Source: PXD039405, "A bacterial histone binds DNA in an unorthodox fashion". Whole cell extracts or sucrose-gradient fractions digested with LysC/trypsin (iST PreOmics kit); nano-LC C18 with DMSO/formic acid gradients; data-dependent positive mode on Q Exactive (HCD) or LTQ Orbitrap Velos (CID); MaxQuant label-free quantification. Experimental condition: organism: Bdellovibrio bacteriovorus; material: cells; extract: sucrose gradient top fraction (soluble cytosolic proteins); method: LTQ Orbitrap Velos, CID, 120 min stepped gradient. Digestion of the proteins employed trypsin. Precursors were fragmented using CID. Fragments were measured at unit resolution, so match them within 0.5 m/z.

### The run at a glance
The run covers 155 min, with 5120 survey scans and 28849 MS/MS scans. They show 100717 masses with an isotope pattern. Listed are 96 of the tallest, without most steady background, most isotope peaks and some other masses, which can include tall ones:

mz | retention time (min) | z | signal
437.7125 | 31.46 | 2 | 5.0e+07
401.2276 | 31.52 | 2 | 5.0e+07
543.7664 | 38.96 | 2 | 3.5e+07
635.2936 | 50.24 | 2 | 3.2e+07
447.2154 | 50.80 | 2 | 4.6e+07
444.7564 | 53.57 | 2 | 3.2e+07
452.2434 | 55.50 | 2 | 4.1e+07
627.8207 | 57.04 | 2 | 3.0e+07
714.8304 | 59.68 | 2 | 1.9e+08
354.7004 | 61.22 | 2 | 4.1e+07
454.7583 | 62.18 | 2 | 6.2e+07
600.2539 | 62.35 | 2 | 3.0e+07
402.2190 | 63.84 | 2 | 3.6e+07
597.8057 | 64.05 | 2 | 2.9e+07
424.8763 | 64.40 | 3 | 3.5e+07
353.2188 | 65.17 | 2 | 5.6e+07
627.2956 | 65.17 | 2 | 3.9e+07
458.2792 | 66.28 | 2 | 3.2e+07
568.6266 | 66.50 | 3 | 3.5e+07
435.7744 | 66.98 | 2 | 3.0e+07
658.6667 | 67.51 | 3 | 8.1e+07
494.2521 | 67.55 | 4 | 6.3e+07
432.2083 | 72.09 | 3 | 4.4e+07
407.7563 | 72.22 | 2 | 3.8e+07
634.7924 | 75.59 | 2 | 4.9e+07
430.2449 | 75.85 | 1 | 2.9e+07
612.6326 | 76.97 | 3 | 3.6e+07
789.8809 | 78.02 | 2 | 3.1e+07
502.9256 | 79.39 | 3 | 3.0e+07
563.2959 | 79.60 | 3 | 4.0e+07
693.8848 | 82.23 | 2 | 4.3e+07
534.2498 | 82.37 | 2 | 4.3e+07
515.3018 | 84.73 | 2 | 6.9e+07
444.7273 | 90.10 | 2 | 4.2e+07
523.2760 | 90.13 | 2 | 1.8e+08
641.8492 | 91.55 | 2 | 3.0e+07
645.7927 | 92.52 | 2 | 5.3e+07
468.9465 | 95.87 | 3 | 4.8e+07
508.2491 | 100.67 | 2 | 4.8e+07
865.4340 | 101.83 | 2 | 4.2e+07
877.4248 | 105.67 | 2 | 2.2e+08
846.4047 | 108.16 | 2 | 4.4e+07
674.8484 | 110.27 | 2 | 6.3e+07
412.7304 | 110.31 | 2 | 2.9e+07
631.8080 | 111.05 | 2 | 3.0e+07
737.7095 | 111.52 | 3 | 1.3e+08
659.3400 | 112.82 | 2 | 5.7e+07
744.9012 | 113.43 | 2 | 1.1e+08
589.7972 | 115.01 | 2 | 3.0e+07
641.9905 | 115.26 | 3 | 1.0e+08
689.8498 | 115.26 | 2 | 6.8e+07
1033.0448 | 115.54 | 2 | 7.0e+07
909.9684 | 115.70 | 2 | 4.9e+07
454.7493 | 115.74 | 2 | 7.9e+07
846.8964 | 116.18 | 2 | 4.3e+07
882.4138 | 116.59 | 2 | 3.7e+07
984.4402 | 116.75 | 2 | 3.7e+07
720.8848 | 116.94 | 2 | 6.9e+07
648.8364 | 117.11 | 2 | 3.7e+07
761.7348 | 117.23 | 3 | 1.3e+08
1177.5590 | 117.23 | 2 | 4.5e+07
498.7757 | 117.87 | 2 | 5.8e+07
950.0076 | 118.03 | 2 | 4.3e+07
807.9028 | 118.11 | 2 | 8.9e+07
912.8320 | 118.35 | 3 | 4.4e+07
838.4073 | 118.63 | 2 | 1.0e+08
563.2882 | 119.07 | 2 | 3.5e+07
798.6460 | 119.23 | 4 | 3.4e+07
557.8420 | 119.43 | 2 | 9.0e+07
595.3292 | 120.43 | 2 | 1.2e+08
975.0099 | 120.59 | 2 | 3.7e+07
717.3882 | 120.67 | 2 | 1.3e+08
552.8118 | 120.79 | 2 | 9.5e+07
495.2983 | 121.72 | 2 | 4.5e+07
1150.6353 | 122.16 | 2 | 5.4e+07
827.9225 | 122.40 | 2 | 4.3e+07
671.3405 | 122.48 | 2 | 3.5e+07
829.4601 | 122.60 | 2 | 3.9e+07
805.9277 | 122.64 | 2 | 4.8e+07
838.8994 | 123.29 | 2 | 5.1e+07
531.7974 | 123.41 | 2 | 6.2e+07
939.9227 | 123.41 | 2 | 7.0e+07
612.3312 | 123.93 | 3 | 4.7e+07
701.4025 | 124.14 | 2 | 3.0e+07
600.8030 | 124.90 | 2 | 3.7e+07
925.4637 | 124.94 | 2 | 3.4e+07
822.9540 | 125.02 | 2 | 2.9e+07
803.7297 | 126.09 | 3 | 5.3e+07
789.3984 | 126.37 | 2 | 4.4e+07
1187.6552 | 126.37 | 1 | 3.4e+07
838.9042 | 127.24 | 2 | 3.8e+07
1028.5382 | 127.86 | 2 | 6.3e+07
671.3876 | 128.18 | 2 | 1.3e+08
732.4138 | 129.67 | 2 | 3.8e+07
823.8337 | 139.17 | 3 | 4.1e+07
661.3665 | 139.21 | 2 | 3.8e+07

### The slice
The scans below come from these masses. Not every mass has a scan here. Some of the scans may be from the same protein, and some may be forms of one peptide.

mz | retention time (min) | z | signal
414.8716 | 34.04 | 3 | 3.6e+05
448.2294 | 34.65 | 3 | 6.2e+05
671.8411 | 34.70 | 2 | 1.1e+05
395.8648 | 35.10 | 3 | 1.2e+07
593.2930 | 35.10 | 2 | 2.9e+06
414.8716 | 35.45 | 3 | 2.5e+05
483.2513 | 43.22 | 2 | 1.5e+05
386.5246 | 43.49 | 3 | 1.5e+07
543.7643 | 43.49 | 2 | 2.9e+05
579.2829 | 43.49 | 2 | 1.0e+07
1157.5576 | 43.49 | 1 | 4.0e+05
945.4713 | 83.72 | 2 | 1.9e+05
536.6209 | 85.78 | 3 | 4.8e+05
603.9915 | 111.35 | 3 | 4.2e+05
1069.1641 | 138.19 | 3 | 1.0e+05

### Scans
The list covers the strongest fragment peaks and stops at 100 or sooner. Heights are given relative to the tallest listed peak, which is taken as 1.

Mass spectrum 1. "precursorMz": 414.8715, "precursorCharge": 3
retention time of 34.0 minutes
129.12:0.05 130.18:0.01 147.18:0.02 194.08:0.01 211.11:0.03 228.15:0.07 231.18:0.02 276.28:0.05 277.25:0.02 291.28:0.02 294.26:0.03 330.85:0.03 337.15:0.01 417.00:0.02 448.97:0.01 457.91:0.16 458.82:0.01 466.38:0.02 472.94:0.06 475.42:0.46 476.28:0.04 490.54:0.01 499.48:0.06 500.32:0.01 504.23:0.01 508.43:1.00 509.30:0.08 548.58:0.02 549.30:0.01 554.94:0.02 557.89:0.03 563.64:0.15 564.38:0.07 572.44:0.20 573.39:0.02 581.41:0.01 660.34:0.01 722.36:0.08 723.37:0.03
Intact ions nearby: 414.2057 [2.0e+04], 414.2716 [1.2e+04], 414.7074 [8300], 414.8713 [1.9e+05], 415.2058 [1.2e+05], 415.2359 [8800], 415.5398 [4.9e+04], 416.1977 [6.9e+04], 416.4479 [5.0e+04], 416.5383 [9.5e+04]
Peak labels:
294.26 y2 +FK
466.38 y4 +GD
330.85 y5++ +H[+57.0215]
472.94 y7++ +FH
508.43 y8++ +A
572.44 y9++ +Q
228.15 b2 +VQ
475.42 b8++
129.12 y1-H2O
276.28 y2-H2O
499.48 y8-H2O++
211.11 b2-NH3
563.64 y9-H2O++ or y9-NH3++
Potential peptides: {"VQAFHH[+57.0215]GDFK": "65%", "VQAFHHGD[+57.0215]FK": "10%"}
The fragments leave the site open.

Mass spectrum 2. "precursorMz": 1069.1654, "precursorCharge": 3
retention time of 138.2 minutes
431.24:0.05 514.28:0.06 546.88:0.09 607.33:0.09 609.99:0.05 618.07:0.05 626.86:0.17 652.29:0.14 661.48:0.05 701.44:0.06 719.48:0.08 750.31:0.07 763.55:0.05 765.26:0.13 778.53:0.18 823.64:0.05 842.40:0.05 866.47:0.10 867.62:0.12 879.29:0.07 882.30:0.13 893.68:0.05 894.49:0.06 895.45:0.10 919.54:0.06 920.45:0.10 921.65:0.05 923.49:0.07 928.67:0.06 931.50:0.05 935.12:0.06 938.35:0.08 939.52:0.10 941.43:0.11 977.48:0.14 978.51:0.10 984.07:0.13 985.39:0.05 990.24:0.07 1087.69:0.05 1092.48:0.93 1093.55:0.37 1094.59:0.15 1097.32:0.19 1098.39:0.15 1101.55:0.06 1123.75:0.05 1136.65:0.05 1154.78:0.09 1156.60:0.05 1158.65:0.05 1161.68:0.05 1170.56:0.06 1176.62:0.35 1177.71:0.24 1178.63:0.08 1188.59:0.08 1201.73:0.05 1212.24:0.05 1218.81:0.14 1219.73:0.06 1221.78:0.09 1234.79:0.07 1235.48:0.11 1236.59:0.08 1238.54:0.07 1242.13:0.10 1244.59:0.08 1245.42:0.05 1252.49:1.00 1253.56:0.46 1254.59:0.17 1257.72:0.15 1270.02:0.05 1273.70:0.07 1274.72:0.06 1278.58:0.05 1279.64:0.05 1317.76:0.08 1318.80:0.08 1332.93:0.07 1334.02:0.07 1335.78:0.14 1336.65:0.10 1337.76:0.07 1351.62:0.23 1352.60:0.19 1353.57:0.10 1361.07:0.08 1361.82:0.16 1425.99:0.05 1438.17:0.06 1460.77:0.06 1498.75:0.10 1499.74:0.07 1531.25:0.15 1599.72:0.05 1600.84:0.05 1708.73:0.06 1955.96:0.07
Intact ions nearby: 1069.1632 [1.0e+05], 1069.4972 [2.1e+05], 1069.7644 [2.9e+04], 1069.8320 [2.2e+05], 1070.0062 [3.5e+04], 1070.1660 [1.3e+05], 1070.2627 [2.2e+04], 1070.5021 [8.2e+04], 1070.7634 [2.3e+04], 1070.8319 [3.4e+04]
Peak labels:
652.29 y6
765.26 y7 +L
894.49 y8 +E
1092.48 y10 +PT
546.88 y10++
1252.49 y11 +C[+57.0215]
626.86 y11++
1351.62 y12 +V
1498.75 y13 +F
1599.72 y14 +T
931.50 y16++ +DF
1170.56 y20++
1317.76 y22++ +FF
719.48 b6
866.47 b7 +F
1176.62 b9 +FY
1273.70 b10 +P
1156.60 b19++
1235.48 y11-NH3
701.44 b6-H2O
1158.65 b9-H2O
431.24 a4
977.48 b16++ or y9-H2O
1097.32 y19++ or b18-H2O++
1093.55 y10 M+1
1177.71 b9 M+1
1236.59 y11-NH3 M+1
1253.56 y11 M+1
1274.72 b10 M+1
1352.60 y12 M+1
1499.74 y13 M+1
1600.84 y14 M+1
Potential peptides: {"GKWSIFFFYPADFTFVC[+57.0215]PTELGDM[+15.9949]ADK": "99%"}

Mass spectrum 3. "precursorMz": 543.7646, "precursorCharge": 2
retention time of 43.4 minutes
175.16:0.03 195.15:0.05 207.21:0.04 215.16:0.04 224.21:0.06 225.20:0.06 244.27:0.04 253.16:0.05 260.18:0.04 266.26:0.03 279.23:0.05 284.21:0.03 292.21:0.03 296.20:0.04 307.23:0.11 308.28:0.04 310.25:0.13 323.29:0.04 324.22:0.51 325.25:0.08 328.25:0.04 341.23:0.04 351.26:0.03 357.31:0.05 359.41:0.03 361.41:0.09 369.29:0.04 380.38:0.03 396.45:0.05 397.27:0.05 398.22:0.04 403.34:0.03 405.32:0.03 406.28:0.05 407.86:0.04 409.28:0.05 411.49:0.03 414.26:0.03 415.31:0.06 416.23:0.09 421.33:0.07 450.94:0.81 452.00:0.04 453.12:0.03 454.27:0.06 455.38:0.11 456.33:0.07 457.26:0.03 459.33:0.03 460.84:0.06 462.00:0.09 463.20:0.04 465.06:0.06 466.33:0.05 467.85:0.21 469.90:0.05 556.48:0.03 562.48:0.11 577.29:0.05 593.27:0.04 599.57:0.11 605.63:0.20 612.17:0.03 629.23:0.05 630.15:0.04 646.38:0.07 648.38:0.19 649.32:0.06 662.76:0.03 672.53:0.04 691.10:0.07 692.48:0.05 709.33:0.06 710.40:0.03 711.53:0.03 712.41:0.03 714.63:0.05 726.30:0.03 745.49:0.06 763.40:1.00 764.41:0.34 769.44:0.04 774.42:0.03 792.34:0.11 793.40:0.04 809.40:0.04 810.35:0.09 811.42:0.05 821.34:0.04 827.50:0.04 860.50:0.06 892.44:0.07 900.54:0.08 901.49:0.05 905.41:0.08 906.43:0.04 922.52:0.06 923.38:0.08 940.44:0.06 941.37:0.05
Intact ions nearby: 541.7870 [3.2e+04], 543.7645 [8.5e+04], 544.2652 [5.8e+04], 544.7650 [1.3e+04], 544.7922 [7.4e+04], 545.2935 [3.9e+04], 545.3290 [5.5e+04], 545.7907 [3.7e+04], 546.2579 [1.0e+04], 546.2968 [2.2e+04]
Peak labels:
260.18 y2 +IK
361.41 y3 +T
577.29 y5 +SE
648.38 y6 +A
763.40 y7 +D
900.54 y8 +H
450.94 y8++
324.22 b2 +WH
726.30 b6
940.44 b8 +TI
307.23 b2-NH3
809.40 b7-H2O
922.52 b8-H2O
296.20 a2
649.32 y6 M+1
764.41 y7 M+1
901.49 y8 M+1
941.37 b8 M+1
Potential peptides: {"WHDASETIK": "99%"}

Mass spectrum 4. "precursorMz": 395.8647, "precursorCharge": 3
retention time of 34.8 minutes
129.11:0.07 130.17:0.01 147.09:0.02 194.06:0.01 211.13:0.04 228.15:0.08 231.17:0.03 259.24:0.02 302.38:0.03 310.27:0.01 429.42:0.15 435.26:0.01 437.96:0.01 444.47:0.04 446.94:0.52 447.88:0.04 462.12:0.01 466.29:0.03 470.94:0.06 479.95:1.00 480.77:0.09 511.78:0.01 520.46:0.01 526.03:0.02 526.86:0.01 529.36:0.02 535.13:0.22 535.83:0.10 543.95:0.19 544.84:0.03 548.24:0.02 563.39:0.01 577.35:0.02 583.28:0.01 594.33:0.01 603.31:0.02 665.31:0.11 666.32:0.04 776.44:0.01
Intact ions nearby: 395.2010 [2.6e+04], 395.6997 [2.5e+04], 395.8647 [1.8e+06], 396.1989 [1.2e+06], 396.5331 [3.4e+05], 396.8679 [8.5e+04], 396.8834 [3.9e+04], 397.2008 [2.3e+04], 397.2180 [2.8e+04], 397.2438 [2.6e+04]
Peak labels:
466.29 y4
302.38 y5++ +H
444.47 y7++ +FH
479.95 y8++ +A
543.95 y9++ +Q
228.15 b2 +VQ
446.94 b8++
129.11 y1-H2O
470.94 y8-H2O++
211.13 b2-NH3
429.42 b4-NH3
535.13 y9-H2O++ or y9-NH3++
Potential peptides: {"VQAFHHGDFK": "99%"}

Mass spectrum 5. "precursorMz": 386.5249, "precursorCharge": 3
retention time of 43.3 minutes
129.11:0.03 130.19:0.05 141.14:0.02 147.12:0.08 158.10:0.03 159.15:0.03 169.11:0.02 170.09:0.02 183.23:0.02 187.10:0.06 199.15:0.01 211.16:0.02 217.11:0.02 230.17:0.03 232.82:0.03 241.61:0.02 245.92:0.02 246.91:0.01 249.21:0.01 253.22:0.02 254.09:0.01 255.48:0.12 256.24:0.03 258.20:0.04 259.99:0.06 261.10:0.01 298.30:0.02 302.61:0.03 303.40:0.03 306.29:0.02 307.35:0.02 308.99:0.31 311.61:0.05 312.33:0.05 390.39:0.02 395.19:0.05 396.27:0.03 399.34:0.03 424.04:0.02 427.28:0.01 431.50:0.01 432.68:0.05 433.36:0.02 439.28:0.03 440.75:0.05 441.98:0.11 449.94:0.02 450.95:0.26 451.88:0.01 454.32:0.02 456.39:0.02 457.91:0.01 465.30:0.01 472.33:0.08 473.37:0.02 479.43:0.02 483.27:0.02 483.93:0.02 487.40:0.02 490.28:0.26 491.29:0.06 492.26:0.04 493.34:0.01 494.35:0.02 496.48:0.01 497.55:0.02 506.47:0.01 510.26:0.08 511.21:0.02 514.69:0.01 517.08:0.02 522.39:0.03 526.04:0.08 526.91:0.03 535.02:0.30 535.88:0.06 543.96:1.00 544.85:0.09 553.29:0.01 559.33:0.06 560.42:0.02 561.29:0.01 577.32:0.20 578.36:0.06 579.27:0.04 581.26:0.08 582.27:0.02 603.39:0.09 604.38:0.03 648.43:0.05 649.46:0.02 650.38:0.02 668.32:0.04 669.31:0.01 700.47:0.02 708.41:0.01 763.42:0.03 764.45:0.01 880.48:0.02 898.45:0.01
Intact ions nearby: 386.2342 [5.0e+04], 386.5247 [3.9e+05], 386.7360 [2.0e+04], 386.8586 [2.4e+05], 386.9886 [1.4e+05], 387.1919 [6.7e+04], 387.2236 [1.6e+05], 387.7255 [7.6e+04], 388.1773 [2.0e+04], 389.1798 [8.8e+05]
Relative to scan 3, this peptide measures about 71.04 Da heavier. The two peak together, so the shorter may have broken off the longer in the ion source. The peaks in common include that scan's y5, y6, y7 and y8++. Moved by the same mass: scan 3's b2 to 395.19 (b3 here).
Peak labels:
147.12 y1 +K
490.28 y4 +ETI
577.32 y5 +S
648.43 y6 +A
763.42 y7 +D
450.95 y8++ +H
543.96 y9++ +W
258.20 b2 +AW
395.19 b3 +H
510.26 b4 +D
255.48 b4++
581.26 b5 +A
668.32 b6 +S
399.34 b7++ +E
129.11 y1-H2O
472.33 y4-H2O
441.98 y8-H2O++
535.02 y9-H2O++
230.17 a2
473.37 y4-H2O M+1
491.29 y4 M+1
511.21 b4 M+1
578.36 y5 M+1
582.27 b5 M+1
649.46 y6 M+1
669.31 b6 M+1
764.45 y7 M+1
Potential peptides: {"AWHDASETIK": "99%"}

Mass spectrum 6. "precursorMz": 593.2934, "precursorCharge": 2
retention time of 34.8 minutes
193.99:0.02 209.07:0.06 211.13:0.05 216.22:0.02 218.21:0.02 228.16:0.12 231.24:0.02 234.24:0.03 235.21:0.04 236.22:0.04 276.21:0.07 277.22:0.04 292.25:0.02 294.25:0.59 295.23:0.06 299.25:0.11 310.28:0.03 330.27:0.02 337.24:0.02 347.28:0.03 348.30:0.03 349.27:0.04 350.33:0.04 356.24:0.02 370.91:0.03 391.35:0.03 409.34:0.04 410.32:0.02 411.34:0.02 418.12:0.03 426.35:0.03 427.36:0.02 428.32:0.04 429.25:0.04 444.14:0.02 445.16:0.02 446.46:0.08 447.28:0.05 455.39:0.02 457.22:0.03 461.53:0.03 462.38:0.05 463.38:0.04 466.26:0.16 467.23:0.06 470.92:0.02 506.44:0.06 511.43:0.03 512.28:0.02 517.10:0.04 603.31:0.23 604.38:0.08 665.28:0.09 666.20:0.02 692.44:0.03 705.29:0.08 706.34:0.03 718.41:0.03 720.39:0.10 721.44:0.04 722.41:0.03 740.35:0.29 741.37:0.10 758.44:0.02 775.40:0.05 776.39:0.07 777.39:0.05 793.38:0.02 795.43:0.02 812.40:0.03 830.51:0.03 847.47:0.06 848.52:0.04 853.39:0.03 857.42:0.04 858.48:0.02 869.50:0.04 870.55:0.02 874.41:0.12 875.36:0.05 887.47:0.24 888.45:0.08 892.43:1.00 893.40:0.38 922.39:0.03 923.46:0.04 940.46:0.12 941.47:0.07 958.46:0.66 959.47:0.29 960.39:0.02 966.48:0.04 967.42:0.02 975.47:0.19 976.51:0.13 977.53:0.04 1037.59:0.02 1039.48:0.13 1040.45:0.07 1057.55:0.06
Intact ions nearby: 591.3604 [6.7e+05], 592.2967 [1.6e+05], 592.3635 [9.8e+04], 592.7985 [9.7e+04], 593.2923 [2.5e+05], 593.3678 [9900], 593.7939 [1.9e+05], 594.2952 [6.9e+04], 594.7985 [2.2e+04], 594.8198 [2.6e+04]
Peak labels:
294.25 y2 +FK
409.34 y3 +D
466.26 y4 +G
603.31 y5 +H
740.35 y6 +H
887.47 y7 +F
958.46 y8 +A
228.16 b2 +VQ
299.25 b3 +A
720.39 b6 +FHH
892.43 b8 +GD
1039.48 b9 +F
276.21 y2-H2O
869.50 y7-H2O
940.46 y8-H2O
211.13 b2-NH3
428.32 b4-H2O
429.25 b4-NH3
874.41 b8-H2O
692.44 a6
467.23 y4 M+1
604.38 y5 M+1
721.44 b6 M+1
741.37 y6 M+1
870.55 y7-H2O M+1
888.45 y7 M+1
893.40 b8 M+1
959.47 y8 M+1
1040.45 b9 M+1
Potential peptides: {"VQAFHHGDFK": "99%"}

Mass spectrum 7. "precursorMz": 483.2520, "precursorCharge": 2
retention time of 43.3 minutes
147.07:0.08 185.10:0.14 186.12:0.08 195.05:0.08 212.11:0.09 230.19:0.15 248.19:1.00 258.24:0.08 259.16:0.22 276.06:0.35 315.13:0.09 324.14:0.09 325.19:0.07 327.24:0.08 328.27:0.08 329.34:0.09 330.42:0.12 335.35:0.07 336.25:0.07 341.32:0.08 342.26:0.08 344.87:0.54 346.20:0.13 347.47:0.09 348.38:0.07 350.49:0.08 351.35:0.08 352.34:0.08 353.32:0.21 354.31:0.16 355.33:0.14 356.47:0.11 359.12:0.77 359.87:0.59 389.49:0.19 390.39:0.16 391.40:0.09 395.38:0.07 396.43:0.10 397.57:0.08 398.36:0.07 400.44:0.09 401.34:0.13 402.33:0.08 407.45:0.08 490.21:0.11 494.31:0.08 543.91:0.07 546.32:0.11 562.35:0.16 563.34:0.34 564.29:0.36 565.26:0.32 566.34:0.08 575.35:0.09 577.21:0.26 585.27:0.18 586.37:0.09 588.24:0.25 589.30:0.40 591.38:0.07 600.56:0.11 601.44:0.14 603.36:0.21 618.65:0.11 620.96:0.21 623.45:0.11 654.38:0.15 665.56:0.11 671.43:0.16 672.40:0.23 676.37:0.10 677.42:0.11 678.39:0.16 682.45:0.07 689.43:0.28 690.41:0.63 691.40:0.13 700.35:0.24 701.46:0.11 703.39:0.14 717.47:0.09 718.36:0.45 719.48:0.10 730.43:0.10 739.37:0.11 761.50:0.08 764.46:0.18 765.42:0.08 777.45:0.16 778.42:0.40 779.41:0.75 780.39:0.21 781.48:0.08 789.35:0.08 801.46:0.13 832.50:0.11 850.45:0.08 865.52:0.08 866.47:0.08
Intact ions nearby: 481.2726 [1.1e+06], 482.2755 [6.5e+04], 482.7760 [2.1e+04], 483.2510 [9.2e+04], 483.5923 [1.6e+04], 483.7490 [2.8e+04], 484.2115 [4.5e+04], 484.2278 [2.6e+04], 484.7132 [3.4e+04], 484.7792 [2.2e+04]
Peak labels:
147.07 y1 +K
248.19 y2 +T
589.30 y5 +IIN[+0.9840]
690.41 y6 +T
276.06 b2 +M[+15.9949]Q
490.21 b4 +TI
603.36 b5 +I
718.36 b6 +N[+0.9840]
672.40 y6-H2O
258.24 b2-H2O
259.16 b2-NH3
359.12 b3-H2O
585.27 b5-H2O
700.35 b6-H2O
346.20 y3-NH3 or y6++
801.46 y7-NH3 or b7-H2O
586.37 b5-H2O M+1
691.40 y6 M+1
701.46 b6-H2O M+1
719.48 b6 M+1
Potential peptides: {"M[+15.9949]QTIIN[+0.9840]TK": "99%"}

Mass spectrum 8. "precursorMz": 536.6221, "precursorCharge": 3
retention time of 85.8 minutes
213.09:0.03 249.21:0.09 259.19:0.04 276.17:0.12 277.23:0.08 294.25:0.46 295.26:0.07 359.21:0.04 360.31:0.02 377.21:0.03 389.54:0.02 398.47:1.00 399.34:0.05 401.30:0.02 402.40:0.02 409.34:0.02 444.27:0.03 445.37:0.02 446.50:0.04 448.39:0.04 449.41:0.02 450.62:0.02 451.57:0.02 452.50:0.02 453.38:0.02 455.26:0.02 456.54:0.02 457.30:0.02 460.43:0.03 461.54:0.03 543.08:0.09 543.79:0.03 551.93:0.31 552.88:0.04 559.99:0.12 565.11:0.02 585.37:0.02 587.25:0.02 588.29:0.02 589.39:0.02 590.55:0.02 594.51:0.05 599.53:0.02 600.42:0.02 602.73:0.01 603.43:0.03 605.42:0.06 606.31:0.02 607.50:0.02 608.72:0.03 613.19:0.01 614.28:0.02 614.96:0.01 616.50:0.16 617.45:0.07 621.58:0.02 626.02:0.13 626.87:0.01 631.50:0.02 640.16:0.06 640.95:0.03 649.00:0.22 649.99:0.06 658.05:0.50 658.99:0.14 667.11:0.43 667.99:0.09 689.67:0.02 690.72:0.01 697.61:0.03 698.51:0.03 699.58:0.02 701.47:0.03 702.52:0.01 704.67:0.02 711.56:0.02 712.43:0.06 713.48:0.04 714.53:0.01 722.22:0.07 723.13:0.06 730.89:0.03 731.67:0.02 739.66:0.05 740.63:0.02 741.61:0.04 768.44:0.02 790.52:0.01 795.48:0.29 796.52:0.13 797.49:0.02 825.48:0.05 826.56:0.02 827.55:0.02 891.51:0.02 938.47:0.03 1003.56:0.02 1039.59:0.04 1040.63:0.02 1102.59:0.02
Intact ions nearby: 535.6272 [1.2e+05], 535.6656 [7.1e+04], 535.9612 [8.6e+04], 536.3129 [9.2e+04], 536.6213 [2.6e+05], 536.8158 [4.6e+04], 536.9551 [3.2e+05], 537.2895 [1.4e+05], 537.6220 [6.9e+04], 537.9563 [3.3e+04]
Peak labels:
294.25 y2 +FK
409.34 y3 +D
605.42 y5 +VP
446.50 y7++ +TK[+57.0215]
559.99 y9++ +IN
616.50 y10++ +I
667.11 y11++ +T
276.17 b2 +M[+15.9949]Q
377.21 b3 +T
603.43 b5 +II
1003.56 b8 +NTK[+57.0215]
1102.59 b9 +V
551.93 b9++
658.05 b11++ +PD
543.08 b9-H2O++
649.00 b11-H2O++
606.31 y5 M+1
Potential peptides: {"M[+15.9949]QTIINTK[+57.0215]VPDFK": "90%"}

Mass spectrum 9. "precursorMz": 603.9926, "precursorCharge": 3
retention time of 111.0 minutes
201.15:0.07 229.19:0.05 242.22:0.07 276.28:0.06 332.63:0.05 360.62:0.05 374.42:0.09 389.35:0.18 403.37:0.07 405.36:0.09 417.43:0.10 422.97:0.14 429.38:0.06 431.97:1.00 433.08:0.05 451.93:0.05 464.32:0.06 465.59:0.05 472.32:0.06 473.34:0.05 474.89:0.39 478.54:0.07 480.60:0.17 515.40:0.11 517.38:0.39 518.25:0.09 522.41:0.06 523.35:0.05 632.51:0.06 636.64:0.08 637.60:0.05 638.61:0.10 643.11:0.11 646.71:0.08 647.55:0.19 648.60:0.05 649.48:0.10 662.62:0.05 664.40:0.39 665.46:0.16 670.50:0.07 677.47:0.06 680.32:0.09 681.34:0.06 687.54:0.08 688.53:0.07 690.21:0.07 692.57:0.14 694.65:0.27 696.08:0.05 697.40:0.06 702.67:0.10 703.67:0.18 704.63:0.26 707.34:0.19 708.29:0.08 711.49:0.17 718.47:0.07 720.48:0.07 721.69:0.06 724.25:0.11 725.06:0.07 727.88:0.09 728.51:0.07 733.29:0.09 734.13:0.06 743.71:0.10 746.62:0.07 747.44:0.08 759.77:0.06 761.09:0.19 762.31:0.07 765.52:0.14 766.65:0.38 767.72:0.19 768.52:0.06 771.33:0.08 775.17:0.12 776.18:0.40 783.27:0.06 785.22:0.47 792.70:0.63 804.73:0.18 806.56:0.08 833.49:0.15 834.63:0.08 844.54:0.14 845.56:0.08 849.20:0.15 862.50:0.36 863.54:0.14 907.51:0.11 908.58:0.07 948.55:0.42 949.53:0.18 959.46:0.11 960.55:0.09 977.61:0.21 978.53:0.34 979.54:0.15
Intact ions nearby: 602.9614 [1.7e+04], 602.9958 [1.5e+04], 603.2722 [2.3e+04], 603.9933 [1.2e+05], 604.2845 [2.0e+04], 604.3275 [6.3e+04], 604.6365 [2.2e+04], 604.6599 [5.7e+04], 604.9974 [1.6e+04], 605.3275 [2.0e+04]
Peak labels:
276.28 y2 +TR
389.35 y3 +L
517.38 y4 +Q
664.40 y5 +F
765.52 y6 +T
862.50 y7 +P
431.97 y7++
977.61 y8 +D
703.67 y12++
785.22 y13++ +Y
849.20 y14++ +K
242.22 b2 +IK
405.36 b3 +Y
649.48 b5 +PM[+15.9949]
833.49 b7 +LA
417.43 b7++
948.55 b8 +D
474.89 b8++
647.55 b11++ +PTF
711.49 b12++ +Q
747.44 y6-H2O
844.54 y7-H2O
518.25 y4 M+1
665.46 y5 M+1
834.63 b7 M+1
845.56 y7-H2O M+1
863.54 y7 M+1
949.53 b8 M+1
Potential peptides: {"IKYPM[+15.9949]LADPTFQLTR": "99%"}

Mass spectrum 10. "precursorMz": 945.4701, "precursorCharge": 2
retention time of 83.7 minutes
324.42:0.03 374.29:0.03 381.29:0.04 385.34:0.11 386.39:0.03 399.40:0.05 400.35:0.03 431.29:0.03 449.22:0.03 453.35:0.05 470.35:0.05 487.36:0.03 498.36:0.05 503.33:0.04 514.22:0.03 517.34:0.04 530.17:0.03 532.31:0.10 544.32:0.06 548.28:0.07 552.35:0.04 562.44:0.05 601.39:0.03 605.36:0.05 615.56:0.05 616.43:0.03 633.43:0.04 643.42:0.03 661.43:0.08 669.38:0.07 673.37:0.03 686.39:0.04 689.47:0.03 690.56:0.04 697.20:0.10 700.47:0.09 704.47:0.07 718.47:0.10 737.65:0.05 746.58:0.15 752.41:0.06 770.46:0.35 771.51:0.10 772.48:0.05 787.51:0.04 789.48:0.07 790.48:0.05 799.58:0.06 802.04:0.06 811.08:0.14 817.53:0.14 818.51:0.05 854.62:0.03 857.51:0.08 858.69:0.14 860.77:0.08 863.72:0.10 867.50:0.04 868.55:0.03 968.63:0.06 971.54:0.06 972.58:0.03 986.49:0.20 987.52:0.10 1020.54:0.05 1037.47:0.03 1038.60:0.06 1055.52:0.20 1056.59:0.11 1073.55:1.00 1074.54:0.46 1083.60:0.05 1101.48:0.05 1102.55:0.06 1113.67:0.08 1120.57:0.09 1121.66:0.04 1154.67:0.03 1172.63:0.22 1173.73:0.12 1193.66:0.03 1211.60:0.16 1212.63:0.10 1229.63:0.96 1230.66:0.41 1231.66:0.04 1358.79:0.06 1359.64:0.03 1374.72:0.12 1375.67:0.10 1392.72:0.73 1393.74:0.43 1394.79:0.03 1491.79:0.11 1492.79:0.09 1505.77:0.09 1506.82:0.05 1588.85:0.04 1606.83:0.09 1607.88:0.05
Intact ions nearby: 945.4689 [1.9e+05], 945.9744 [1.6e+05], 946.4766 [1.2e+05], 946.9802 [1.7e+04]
Peak labels:
385.34 y3 +THK
532.31 y4 +F
669.38 y5 +H
770.46 y6 +T
986.49 y8 +TD
1073.55 y9 +S
1172.63 y10 +V
1229.63 y11 +G
1392.72 y12 +Y
697.20 y12++
1491.79 y13 +V
746.58 y13++
811.08 y14++ +E
399.40 b4
498.36 b5 +V
661.43 b6 +Y
718.47 b7 +G
817.53 b8 +V
1120.57 b11 +STD
1358.79 b13 +TH
1505.77 b14 +F
1606.83 b15 +T
752.41 y6-H2O
867.50 y7-H2O
1055.52 y9-H2O
1154.67 y10-H2O
1211.60 y11-H2O
1374.72 y12-H2O
381.29 b4-H2O
643.42 b6-H2O
700.47 b7-H2O
799.58 b8-H2O
1102.55 b11-H2O
1588.85 b15-H2O
470.35 a5
633.43 a6
789.48 a8
1193.66 a12
386.39 y3 M+1
771.51 y6 M+1
818.51 b8 M+1
987.52 y8 M+1
1056.59 y9-H2O M+1
1074.54 y9 M+1
1121.66 b11 M+1
1173.73 y10 M+1
1230.66 y11 M+1
1359.64 b13 M+1
1393.74 y12 M+1
1492.79 y13 M+1
1506.82 b14 M+1
1607.88 b15 M+1
Potential peptides: {"IGVEVYGVSTDTHFTHK": "50%", "LGVEVYGVSTDTHFTHK": "50%"}
The sequence fits with Ile and with Leu.

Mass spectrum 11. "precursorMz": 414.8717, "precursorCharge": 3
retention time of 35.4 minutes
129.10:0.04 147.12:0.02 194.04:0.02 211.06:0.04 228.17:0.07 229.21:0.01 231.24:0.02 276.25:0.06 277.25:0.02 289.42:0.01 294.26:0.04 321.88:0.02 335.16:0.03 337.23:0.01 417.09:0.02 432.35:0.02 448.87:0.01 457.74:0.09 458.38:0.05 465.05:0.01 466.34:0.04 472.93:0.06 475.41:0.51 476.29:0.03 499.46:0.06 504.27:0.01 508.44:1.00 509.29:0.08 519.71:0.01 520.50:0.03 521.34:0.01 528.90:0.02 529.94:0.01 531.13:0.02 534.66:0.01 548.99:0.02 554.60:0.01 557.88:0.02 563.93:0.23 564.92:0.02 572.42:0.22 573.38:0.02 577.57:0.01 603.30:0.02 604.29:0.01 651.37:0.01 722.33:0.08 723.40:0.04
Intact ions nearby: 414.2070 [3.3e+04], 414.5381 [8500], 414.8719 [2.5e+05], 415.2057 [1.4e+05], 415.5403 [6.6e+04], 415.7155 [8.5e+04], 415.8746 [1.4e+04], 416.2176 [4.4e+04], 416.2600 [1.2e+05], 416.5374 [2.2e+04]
Compared with scan 4, this peptide measures about 57.02 Da heavier. Shared peaks include scan 4's b2 and y4. Moved by the same mass, divided by the ion's charge: scan 4's b8++ to 475.41, y7++ to 472.93, y8++ to 508.44, y9++ to 572.42.
Peak labels:
147.12 y1 +K
294.26 y2 +F
466.34 y4 +GD
472.93 y7++ +FH[+57.0215]H
508.44 y8++ +A
572.42 y9++ +Q
228.17 b2 +VQ
475.41 b8++
548.99 b9++ +F
129.10 y1-H2O
276.25 y2-H2O
Potential peptides: {"VQAFH[+57.0215]HGDFK": "60%", "VQAFHH[+57.0215]GDFK": "10%"}
The fragments leave the site open.

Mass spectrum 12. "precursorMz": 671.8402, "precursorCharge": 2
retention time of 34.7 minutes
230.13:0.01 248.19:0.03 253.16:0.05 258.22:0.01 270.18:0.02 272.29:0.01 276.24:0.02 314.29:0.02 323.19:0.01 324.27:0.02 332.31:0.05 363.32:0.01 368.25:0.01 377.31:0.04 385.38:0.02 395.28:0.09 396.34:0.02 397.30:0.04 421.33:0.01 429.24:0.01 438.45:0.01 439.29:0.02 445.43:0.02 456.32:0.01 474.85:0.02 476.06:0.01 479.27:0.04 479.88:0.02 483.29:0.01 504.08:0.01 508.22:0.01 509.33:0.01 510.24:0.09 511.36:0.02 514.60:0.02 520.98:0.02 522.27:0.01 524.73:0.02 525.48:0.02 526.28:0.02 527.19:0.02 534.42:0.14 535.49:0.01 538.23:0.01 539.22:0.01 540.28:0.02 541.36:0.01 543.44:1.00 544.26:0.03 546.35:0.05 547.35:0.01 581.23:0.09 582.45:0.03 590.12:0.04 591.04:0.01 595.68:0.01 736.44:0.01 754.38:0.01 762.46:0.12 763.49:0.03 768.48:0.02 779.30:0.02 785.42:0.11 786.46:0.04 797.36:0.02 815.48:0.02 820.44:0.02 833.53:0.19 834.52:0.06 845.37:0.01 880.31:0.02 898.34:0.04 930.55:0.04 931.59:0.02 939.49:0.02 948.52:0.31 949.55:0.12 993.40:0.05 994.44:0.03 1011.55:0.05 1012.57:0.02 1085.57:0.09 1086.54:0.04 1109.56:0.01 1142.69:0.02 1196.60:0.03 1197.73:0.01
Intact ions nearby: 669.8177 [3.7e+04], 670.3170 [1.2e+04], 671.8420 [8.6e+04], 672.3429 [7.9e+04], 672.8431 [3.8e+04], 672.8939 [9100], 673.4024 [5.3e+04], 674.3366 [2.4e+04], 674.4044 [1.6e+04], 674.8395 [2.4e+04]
Against scan 5, this peptide measures about 185.11 Da heavier. Shared peaks include scan 5's b3, b4 and b5. Moved by the same mass, divided by the ion's charge: scan 5's y1 to 332.31 (y2 here), y5 to 762.46 (y6 here), y6 to 833.53 (y7 here), y7 to 948.52 (y8 here), y8++ to 543.44 (y9++ here).
Peak labels:
332.31 y2 +K[+57.0215]K
546.35 y4 +TI
762.46 y6 +SE
833.53 y7 +A
948.52 y8 +D
474.85 y8++
1085.57 y9 +H
543.44 y9++
395.28 b3 +AWH
510.24 b4 +D
581.23 b5 +A
797.36 b7 +SE
898.34 b8 +T
1011.55 b9 +I
1196.60 b10 +K[+57.0215]
314.29 y2-H2O
815.48 y7-H2O
930.55 y8-H2O
534.42 y9-H2O++
377.31 b3-H2O
880.31 b8-H2O
993.40 b9-H2O
396.34 b3 M+1
511.36 b4 M+1
547.35 y4 M+1
763.49 y6 M+1
834.52 y7 M+1
931.59 y8-H2O M+1
949.55 y8 M+1
994.44 b9-H2O M+1
1012.57 b9 M+1
1086.54 y9 M+1
1197.73 b10 M+1
Potential peptides: {"AWHDASETIK[+57.0215]K": "90%"}

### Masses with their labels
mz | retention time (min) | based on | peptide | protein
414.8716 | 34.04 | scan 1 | VQAFHH[+57.0215]GDFK (uncertain) | ahpC, if the peptide is right
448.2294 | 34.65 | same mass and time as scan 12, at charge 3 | AWHDASETIK[+57.0215]K | ahpC
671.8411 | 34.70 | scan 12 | AWHDASETIK[+57.0215]K | ahpC
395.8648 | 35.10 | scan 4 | VQAFHHGDFK | ahpC
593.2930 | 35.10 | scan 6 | VQAFHHGDFK | ahpC
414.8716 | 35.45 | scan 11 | VQAFH[+57.0215]HGDFK (uncertain) | ahpC, if the peptide is right
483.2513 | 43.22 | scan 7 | M[+15.9949]QTIIN[+0.9840]TK | ahpC
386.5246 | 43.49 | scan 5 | AWHDASETIK | ahpC
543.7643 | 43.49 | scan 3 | WHDASETIK | ahpC
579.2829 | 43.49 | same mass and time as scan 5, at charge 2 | AWHDASETIK | ahpC
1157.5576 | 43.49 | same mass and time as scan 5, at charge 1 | AWHDASETIK | ahpC
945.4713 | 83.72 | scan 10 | IGVEVYGVSTDTHFTHK (I or L uncertain) | ahpC
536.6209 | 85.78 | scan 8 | M[+15.9949]QTIINTK[+57.0215]VPDFK | ahpC
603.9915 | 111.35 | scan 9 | IKYPM[+15.9949]LADPTFQLTR | ahpC
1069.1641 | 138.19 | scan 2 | GKWSIFFFYPADFTFVC[+57.0215]PTELGDM[+15.9949]ADK | ahpC

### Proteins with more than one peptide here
- Scans 2, 3, 4, 5, 6, 7, 8, 9, 10 and 12: 9 peptides of Alkyl hydroperoxide reductase C (ahpC, Q6MK92). These scans cover residues 1-23, 32-58 and 65-107 of its 188 residues. Scans 1 and 11 may belong here too.